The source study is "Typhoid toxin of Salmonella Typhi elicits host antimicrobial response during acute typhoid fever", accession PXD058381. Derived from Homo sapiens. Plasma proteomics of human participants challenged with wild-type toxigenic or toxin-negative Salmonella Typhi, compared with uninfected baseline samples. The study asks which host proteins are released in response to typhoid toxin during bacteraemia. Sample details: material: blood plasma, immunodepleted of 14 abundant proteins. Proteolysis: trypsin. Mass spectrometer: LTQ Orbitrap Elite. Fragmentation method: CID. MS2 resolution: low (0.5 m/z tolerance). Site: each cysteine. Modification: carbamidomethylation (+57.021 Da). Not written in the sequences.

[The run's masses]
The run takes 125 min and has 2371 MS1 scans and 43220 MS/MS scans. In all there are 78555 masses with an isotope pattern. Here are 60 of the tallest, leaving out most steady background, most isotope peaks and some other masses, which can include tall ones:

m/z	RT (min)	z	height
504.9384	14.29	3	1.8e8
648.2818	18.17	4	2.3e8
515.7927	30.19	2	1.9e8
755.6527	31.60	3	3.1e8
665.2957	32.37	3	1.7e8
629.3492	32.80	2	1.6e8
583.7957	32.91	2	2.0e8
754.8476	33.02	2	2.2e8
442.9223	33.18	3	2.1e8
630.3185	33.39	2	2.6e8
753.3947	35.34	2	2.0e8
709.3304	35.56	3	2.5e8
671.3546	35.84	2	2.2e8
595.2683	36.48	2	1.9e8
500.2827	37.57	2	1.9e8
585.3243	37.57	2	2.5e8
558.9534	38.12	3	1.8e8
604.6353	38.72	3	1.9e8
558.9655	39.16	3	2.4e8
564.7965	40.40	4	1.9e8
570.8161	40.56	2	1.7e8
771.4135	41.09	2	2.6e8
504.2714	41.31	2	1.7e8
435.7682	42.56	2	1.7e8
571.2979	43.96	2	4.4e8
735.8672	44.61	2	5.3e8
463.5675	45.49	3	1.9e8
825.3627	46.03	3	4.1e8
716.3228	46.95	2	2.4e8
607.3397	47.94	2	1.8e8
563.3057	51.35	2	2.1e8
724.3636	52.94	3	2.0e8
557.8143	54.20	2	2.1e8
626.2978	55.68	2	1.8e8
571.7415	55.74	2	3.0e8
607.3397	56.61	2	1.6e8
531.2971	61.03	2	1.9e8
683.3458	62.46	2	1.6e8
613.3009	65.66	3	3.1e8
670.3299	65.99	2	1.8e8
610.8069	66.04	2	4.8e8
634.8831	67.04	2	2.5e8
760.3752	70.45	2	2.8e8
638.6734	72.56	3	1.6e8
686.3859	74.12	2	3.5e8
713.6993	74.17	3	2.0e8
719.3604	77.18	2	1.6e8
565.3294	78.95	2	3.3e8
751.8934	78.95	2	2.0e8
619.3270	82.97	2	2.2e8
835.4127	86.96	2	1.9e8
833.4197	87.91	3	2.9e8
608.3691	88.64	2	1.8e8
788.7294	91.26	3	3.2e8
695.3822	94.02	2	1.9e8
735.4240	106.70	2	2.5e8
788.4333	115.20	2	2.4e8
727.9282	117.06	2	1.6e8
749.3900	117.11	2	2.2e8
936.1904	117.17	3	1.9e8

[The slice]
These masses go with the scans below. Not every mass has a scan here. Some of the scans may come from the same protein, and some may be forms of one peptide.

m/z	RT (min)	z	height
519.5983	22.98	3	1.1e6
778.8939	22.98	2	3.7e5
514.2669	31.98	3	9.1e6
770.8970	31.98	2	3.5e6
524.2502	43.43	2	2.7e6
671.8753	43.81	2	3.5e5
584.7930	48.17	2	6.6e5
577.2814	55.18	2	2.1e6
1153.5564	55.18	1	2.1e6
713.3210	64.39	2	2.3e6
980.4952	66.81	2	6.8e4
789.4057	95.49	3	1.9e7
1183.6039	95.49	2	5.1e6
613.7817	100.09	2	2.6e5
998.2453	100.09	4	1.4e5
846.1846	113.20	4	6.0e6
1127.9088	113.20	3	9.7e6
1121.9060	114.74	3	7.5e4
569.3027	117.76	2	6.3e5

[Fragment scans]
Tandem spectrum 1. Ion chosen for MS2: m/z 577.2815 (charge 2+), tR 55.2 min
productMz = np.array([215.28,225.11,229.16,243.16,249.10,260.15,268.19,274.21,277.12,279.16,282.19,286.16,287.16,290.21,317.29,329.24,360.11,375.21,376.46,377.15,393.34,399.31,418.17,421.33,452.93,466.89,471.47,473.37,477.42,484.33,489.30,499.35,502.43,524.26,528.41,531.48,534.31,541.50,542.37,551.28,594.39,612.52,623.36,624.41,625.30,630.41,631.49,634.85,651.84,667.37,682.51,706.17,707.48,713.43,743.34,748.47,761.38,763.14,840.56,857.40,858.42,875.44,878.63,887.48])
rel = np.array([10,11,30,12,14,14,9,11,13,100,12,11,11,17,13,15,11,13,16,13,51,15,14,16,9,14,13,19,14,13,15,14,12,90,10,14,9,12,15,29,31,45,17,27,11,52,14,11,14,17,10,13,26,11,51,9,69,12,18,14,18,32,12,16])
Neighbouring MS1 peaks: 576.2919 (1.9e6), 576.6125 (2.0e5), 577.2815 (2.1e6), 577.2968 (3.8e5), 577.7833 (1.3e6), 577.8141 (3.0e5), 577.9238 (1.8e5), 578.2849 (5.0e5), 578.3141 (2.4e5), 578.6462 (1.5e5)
Peak labels: {"y2": 279.16, "y3": 393.34, "y4": 524.26, "y5": 623.36, "b3": 329.24, "b6": 630.41, "b7": 761.38, "b8": 875.44, "y3-H2O": 375.21, "b2-NH3": 225.11, "b7-H2O": 743.34, "b8-NH3": 858.42, "b6 M+1": 631.49}
Interpretation: LQSTTVMNPY
Conf.: secure
Protein: Apolipoprotein B-100 (APOB, P04114)

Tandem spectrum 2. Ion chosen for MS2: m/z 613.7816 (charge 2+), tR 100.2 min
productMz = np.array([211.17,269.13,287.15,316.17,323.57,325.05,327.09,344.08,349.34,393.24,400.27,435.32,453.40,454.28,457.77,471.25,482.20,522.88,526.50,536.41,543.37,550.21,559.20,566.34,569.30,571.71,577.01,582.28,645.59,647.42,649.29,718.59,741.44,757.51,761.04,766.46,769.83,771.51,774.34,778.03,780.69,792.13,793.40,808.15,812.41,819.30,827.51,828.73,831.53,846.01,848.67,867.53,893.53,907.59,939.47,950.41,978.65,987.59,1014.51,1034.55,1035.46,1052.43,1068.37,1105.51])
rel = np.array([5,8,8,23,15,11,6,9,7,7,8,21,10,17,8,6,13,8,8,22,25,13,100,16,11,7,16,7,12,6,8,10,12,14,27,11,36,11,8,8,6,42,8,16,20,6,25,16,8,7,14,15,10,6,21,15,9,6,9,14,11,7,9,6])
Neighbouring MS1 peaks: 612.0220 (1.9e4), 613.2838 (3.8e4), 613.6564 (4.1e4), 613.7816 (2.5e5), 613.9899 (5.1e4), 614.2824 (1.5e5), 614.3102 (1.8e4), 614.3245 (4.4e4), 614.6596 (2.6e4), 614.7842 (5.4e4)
Peak labels: {"y3": 435.32, "y4": 566.34, "y6": 827.51, "b2": 287.15, "b3": 400.27, "b6": 792.13, "b7": 939.47, "b8": 1052.43, "b2-H2O": 269.13, "b6-H2O": 774.34, "b8-H2O": 1034.55, "b8-H2O M+1": 1035.46}
Interpretation: (+27.99)-EELCTMFIR
Conf.: probable
Protein: Apolipoprotein B-100 (APOB, P04114)

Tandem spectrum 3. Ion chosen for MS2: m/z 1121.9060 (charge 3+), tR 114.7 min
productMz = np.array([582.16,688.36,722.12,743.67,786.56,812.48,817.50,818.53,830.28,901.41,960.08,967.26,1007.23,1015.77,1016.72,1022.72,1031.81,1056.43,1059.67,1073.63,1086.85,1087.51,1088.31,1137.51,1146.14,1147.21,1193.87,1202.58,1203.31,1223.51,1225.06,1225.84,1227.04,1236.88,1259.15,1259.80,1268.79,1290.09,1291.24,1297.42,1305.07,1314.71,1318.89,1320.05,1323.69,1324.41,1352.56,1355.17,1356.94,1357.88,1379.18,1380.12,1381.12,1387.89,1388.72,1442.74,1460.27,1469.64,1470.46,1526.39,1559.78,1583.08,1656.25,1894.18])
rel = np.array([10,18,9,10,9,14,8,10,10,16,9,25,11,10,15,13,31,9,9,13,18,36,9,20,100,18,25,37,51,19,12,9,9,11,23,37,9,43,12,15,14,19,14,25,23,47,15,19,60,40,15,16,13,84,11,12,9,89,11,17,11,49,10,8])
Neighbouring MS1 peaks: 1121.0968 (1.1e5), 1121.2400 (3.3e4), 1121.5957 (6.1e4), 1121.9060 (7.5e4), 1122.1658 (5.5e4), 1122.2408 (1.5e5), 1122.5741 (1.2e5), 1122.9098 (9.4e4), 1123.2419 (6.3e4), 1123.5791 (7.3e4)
Peak labels: no ion series assigned
Interpretation: none found

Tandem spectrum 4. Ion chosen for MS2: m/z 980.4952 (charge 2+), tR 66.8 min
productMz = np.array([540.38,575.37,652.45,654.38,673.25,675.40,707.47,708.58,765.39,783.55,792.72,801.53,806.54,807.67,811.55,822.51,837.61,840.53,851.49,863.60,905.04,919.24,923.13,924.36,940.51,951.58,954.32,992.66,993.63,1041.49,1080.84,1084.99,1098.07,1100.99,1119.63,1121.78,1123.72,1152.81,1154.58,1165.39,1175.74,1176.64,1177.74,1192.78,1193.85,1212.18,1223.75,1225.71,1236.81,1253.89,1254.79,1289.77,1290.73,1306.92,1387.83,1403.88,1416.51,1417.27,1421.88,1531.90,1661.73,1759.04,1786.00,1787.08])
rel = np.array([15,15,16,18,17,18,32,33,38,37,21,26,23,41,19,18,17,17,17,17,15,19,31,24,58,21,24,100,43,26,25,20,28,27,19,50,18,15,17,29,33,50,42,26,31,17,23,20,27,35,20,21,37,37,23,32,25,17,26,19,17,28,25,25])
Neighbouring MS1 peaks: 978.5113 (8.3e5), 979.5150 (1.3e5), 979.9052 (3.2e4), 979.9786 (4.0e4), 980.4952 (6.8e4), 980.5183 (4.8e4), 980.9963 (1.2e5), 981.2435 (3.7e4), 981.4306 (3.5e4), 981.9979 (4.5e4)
Peak labels: {"y6": 707.47, "y7": 806.54, "y8": 992.66, "y9": 1121.78, "y10": 1192.78, "y11": 1306.92, "b4": 540.38, "b5": 654.38, "b9": 1154.58, "b10": 1253.89, "b15": 1786.00, "y11-NH3": 1289.77, "y13-NH3": 1531.90, "y15-NH3": 1759.04, "b7-NH3": 822.51, "b8-NH3": 951.58, "b10-NH3": 1236.81, "a7": 811.55, "y8 M+1": 993.63, "b10 M+1": 1254.79, "b15 M+1": 1787.08}
Interpretation: (+27.99)-RNLQNNAEWVYQGAIR
Conf.: probable
Protein: Apolipoprotein B-100 (APOB, P04114)

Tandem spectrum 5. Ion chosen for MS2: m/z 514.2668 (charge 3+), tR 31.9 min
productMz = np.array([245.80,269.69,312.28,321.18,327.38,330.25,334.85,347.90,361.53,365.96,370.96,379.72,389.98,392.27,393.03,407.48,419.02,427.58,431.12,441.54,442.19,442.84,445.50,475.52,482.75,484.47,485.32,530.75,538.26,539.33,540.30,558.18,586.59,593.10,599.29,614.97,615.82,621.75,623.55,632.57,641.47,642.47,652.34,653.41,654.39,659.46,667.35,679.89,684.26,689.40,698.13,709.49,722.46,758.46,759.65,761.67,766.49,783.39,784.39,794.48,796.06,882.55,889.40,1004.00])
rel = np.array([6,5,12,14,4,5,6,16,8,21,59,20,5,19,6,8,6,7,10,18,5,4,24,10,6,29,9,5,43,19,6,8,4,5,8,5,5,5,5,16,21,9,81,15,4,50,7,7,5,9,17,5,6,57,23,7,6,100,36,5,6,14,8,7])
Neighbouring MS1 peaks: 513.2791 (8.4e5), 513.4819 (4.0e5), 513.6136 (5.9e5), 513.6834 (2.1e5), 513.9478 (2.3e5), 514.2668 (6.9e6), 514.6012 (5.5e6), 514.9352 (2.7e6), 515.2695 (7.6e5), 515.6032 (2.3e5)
Peak labels: {"y4": 538.26, "y4++": 269.69, "y5": 652.34, "y6": 783.39, "y6++": 392.27, "y7": 882.55, "b6": 659.46, "b6++": 330.25, "b7": 758.46, "b7++": 379.72, "b8": 889.40, "b8++": 445.50, "b11++": 632.57, "b6-H2O++": 321.18, "b7-H2O++": 370.96, "y11-H2O++ or b6-H2O": 641.47, "b12++ or y12-H2O++": 698.13, "y4 M+1": 539.33, "y5 M+1": 653.41, "b7 M+1": 759.65, "y6 M+1": 784.39}
Interpretation: KLQSTTVMNPYMK
Conf.: secure
Protein: Apolipoprotein B-100 (APOB, P04114)

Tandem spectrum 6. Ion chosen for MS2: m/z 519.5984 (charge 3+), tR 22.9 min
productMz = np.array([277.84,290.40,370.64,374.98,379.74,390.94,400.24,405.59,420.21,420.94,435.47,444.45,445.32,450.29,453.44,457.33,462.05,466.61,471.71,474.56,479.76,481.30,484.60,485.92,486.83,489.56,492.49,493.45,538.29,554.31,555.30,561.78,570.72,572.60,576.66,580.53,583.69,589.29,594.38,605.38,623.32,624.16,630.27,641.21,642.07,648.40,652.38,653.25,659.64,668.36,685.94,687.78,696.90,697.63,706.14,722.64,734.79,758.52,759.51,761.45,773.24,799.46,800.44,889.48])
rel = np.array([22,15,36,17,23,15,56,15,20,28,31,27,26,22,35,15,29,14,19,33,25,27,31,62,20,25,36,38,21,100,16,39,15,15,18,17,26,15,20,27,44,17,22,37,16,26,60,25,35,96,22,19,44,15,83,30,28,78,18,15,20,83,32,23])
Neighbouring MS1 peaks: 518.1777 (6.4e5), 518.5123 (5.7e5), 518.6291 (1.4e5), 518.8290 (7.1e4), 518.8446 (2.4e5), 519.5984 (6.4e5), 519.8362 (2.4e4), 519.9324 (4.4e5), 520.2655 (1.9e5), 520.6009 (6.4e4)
Relative to scan 5, the neutral mass is about 15.99 Da heavier. Recurring here: scan 5's b7, b7++ and b8. Moved by the same mass, divided by the ion's charge: scan 5's y4 to 554.31, y4++ to 277.84, y5 to 668.36, y6 to 799.46, y6++ to 400.24.
Peak labels: {"y4": 554.31, "y4++": 277.84, "y5": 668.36, "y6": 799.46, "y6++": 400.24, "y10++": 594.38, "b7": 758.52, "b7++": 379.74, "b8": 889.48, "b12++": 706.14, "y3 or b4": 457.33, "y4 M+1": 555.30, "b7 M+1": 759.51, "y6 M+1": 800.44}
Interpretation: KLQSTTVMNPYM(+15.99)K
Conf.: probable
Protein: Apolipoprotein B-100 (APOB, P04114)

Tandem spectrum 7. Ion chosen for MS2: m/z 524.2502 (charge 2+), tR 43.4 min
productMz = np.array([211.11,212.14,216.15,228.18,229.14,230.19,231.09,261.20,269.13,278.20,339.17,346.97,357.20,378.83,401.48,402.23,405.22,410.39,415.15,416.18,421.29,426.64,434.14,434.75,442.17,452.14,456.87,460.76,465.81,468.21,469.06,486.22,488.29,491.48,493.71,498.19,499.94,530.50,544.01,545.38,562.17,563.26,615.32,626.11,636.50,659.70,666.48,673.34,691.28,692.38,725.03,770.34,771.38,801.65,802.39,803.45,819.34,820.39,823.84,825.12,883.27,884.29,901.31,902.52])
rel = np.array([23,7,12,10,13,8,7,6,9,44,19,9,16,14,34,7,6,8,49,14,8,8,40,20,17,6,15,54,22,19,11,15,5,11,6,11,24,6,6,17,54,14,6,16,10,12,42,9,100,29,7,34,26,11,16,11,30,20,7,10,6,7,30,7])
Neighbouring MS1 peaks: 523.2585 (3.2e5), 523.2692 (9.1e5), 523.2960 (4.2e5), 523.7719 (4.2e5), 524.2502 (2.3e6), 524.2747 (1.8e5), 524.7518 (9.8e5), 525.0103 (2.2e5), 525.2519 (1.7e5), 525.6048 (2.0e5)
Peak labels: {"y2": 278.20, "y3": 415.15, "y4": 562.17, "y5": 691.28, "y6": 819.34, "y6++": 410.39, "y7++": 460.76, "b2": 229.14, "b3": 357.20, "b4": 486.22, "b6": 770.34, "b7": 901.31, "y2-NH3": 261.20, "b2-H2O": 211.11, "b3-H2O": 339.17, "b4-H2O": 468.21, "b5-H2O": 615.32, "b7-H2O": 883.27, "b7-NH3": 884.29, "y3 M+1": 416.18, "y4 M+1": 563.26, "y5 M+1": 692.38, "y6 M+1": 820.39}
Interpretation: (+27.99)-VTQEFHMK
Conf.: probable
Protein: Apolipoprotein B-100 (APOB, P04114)

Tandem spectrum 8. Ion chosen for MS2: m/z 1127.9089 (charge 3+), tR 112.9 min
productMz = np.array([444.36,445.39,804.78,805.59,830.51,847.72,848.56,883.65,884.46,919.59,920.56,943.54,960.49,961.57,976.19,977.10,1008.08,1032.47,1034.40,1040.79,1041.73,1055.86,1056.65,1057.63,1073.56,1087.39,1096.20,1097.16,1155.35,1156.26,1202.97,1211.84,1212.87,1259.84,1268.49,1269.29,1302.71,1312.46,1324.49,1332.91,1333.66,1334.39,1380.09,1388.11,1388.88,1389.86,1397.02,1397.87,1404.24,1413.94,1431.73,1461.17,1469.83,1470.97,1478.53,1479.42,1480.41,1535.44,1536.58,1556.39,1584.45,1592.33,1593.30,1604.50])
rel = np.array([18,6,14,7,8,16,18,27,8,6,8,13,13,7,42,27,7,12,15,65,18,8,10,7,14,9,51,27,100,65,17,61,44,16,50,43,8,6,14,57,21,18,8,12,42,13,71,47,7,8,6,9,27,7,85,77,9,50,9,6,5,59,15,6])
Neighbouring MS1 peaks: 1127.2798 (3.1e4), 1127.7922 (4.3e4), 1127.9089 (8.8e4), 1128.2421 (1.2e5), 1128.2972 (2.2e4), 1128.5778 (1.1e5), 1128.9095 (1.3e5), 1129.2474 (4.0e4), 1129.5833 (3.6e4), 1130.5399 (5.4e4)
Peak labels: {"y4": 444.36, "y8": 919.59, "y9": 1034.40, "y14++": 804.78, "y16++": 883.65, "y18++": 976.19, "y19++": 1040.79, "y21++": 1155.35, "y22++": 1211.84, "y23++": 1268.49, "y25++": 1397.02, "y26++": 1478.53, "b8": 960.49, "b9": 1073.56, "b11": 1302.71, "b12": 1431.73, "b26++": 1469.83, "b29++": 1604.50, "b7-NH3": 830.51, "b8-NH3": 943.54, "b9-NH3": 1056.65, "y24++ or y12": 1332.91, "y4 M+1": 445.39, "b9-NH3 M+1": 1057.63}
Interpretation: AQNLYQELLTQEGQASFQGLKDNVFDGLVR
Conf.: secure
Protein: Apolipoprotein B-100 (APOB, P04114)

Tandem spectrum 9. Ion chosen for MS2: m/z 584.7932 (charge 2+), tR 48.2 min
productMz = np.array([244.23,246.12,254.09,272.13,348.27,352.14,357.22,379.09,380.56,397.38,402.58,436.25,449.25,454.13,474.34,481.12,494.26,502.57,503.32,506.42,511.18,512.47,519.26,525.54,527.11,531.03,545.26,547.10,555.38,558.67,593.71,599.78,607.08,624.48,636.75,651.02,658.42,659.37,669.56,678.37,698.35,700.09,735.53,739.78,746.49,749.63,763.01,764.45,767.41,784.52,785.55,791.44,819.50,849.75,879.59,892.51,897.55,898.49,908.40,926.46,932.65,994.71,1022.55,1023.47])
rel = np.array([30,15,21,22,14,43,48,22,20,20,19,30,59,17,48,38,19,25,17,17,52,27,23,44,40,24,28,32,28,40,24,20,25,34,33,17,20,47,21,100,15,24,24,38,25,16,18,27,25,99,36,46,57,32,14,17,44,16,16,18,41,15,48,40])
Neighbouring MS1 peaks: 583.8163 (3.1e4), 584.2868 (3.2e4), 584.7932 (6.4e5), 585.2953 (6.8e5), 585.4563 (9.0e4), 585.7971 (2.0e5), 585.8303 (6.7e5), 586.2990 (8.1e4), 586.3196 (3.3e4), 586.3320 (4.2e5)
Peak labels: {"y3": 397.38, "y4": 511.18, "y5": 624.48, "y6": 784.52, "y7": 897.55, "y7++": 449.25, "y8++": 506.42, "b2": 272.13, "b4": 545.26, "b5": 658.42, "b8": 1022.55, "y6-NH3": 767.41, "b2-H2O": 254.09, "a2": 244.23, "a3": 357.22, "y6 M+1": 785.55, "y7 M+1": 898.49, "b8 M+1": 1023.47}
Interpretation: (+27.99)-ENLCLNLHK
Conf.: favoured
Protein: Apolipoprotein B-100 (APOB, P04114), if the peptide is right

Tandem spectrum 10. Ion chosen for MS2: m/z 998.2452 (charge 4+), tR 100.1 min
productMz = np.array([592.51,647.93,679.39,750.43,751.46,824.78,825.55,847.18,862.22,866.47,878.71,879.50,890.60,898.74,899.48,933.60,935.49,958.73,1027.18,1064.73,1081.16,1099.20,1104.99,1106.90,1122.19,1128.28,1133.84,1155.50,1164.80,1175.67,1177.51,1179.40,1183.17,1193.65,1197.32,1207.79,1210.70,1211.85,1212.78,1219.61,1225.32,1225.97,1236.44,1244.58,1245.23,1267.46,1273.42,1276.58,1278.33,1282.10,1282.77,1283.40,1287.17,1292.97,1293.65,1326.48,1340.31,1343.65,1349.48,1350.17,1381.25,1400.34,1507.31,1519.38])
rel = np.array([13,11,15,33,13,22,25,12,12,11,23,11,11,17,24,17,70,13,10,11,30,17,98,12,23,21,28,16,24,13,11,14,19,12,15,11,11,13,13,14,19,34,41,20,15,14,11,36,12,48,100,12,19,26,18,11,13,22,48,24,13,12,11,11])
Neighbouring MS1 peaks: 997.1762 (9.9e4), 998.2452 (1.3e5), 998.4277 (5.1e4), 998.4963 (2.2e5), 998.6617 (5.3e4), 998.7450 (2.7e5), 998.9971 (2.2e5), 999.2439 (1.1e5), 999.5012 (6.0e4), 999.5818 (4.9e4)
Peak labels: {"y5": 592.51, "y6": 679.39, "y7": 750.43, "y9": 935.49, "y10": 1064.73, "y12": 1293.65, "y18++": 1027.18, "b22++": 1236.44, "b23++": 1292.97, "b24++": 1349.48, "b29+++": 1081.16, "b30+++": 1104.99, "b35+++": 1282.10, "b24-H2O++": 1340.31, "y7 M+1": 751.46}
Interpretation: AASGTTGTYQEWKDKAQNLYQELLTQEGQASFQGLK
Conf.: secure
Protein: Apolipoprotein B-100 (APOB, P04114)

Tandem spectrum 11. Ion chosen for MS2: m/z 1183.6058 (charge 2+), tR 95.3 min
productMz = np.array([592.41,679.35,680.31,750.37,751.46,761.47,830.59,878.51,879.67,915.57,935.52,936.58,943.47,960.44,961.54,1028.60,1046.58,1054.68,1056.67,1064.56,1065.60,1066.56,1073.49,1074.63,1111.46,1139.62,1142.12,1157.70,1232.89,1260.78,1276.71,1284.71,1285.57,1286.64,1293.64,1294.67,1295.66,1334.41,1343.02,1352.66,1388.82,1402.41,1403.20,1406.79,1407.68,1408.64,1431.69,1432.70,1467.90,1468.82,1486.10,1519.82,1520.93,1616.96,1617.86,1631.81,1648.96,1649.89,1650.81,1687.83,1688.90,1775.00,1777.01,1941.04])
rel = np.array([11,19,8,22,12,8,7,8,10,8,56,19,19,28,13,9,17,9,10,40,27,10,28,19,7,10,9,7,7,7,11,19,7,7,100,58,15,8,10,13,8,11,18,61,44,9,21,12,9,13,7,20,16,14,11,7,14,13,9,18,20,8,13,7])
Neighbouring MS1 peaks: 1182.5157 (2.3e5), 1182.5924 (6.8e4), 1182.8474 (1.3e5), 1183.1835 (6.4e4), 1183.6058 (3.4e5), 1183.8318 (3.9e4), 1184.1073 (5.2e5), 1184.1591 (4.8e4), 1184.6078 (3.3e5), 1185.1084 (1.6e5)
Compared with scan 8, the neutral mass is about 1015.51 Da lighter. The peaks in common include scan 8's b8, b9 and b12.
Peak labels: {"y5": 592.41, "y6": 679.35, "y7": 750.37, "y8": 878.51, "y9": 935.52, "y10": 1064.56, "y12": 1293.64, "y13": 1406.79, "y14": 1519.82, "y15": 1648.96, "y16": 1777.01, "b8": 960.44, "b9": 1073.49, "b12": 1431.69, "b15": 1687.83, "b16": 1775.00, "y10-H2O": 1046.58, "y12-NH3": 1276.71, "y15-NH3": 1631.81, "b8-NH3": 943.47, "b9-NH3": 1056.67, "b10-NH3": 1157.70, "b11-H2O": 1284.71, "y6 M+1": 680.31, "y7 M+1": 751.46, "y9 M+1": 936.58, "b8 M+1": 961.54, "y10 M+1": 1065.60, "b9 M+1": 1074.63, "y12 M+1": 1294.67, "y13 M+1": 1407.68, "b12 M+1": 1432.70, "y14 M+1": 1520.93, "y15 M+1": 1649.89, "b15 M+1": 1688.90}
Interpretation: AQNLYQELLTQEGQASFQGLK
Conf.: secure
Protein: Apolipoprotein B-100 (APOB, P04114)

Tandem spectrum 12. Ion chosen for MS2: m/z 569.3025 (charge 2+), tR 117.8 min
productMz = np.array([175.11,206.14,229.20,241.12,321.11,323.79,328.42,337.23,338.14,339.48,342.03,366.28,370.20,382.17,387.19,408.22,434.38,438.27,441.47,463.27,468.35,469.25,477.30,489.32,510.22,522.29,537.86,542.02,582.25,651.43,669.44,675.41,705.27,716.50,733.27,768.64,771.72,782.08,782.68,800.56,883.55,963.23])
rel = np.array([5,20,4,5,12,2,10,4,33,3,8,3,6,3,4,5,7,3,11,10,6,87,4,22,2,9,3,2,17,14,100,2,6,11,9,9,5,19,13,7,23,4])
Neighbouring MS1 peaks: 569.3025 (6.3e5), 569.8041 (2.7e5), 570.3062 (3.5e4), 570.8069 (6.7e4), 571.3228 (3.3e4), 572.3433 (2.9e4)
Peak labels: {"y1": 175.11, "y2": 338.14, "y6": 768.64, "y7": 883.55, "b3": 370.20, "b5": 582.25, "b7": 800.56, "y2-NH3": 321.11, "a3": 342.03, "y3 or b4": 469.25, "b6-H2O or y5-H2O": 651.43, "y5 or b6": 669.44}
Interpretation: (+27.99)-LIDVISMYR
Conf.: probable
Protein: Apolipoprotein B-100 (APOB, P04114)

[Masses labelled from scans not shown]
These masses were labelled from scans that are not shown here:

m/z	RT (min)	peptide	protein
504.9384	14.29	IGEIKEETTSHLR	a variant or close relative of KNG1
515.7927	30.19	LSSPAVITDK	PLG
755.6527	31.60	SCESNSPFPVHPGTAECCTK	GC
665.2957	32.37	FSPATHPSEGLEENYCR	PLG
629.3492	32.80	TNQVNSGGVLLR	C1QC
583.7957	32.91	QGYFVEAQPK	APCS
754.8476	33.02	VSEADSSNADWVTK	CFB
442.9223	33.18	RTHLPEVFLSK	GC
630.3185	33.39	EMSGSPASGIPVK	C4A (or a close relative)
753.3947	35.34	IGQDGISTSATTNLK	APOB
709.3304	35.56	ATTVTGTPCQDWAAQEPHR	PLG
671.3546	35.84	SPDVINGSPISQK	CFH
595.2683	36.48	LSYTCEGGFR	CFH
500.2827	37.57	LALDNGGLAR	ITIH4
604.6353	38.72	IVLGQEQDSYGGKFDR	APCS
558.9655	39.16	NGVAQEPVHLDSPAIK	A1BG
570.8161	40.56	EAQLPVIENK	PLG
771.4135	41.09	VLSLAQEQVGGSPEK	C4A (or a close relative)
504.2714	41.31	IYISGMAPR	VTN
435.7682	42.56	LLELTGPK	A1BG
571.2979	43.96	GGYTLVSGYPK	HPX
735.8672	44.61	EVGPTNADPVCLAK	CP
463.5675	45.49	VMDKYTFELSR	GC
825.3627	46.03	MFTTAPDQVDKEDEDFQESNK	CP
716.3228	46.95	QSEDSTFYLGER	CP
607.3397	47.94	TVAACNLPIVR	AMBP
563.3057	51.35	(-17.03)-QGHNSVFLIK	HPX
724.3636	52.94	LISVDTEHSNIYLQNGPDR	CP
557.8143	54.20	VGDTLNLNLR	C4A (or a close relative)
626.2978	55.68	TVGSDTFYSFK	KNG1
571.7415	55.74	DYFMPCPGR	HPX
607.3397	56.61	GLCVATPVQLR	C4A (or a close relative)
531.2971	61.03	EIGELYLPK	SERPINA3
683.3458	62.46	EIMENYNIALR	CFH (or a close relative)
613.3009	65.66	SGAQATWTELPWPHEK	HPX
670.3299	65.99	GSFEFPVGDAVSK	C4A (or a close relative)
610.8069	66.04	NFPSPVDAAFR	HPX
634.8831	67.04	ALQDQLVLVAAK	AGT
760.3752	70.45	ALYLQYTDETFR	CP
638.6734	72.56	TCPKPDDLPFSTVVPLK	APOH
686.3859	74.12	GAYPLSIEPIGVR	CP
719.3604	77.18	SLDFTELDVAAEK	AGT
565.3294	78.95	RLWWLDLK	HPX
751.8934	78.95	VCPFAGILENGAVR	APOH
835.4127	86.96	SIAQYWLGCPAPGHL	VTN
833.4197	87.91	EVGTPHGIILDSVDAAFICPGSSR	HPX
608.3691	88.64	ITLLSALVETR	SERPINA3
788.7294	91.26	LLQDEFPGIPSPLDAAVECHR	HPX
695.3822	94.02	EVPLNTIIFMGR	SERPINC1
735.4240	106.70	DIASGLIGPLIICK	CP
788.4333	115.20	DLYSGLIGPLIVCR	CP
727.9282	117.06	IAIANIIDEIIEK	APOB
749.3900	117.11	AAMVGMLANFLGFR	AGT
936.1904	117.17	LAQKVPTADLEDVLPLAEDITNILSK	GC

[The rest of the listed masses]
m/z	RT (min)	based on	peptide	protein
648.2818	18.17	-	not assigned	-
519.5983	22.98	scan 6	KLQSTTVMNPYM(+15.99)K	APOB
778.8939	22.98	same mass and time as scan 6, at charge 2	KLQSTTVMNPYM(+15.99)K	APOB
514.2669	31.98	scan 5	KLQSTTVMNPYMK	APOB
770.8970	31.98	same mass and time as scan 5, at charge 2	KLQSTTVMNPYMK	APOB
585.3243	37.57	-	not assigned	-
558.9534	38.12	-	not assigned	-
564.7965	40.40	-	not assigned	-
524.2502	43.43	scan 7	(+27.99)-VTQEFHMK	APOB
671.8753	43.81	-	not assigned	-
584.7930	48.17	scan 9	(+27.99)-ENLCLNLHK (uncertain)	APOB, if the peptide is right
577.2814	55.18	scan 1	LQSTTVMNPY	APOB
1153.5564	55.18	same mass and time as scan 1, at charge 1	LQSTTVMNPY	APOB
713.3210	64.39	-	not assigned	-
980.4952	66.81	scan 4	(+27.99)-RNLQNNAEWVYQGAIR	APOB
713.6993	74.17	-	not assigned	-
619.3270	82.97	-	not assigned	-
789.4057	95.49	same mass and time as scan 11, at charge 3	AQNLYQELLTQEGQASFQGLK	APOB
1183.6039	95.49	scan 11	AQNLYQELLTQEGQASFQGLK	APOB
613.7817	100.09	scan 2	(+27.99)-EELCTMFIR	APOB
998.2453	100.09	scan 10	AASGTTGTYQEWKDKAQNLYQELLTQEGQASFQGLK	APOB
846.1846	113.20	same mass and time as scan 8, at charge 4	AQNLYQELLTQEGQASFQGLKDNVFDGLVR	APOB
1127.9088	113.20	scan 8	AQNLYQELLTQEGQASFQGLKDNVFDGLVR	APOB
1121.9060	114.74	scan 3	not assigned	-
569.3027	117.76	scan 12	(+27.99)-LIDVISMYR	APOB

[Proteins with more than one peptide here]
- Scans 1, 2, 4, 5, 6, 7, 8, 10, 11 and 12: 9 peptides of Apolipoprotein B-100 (APOB, P04114). These scans cover residues 4106-4121, 4133-4185, 4214-4222, 4262-4270 and 4541-4553 of its 4563 residues. Scan 9 may belong here too.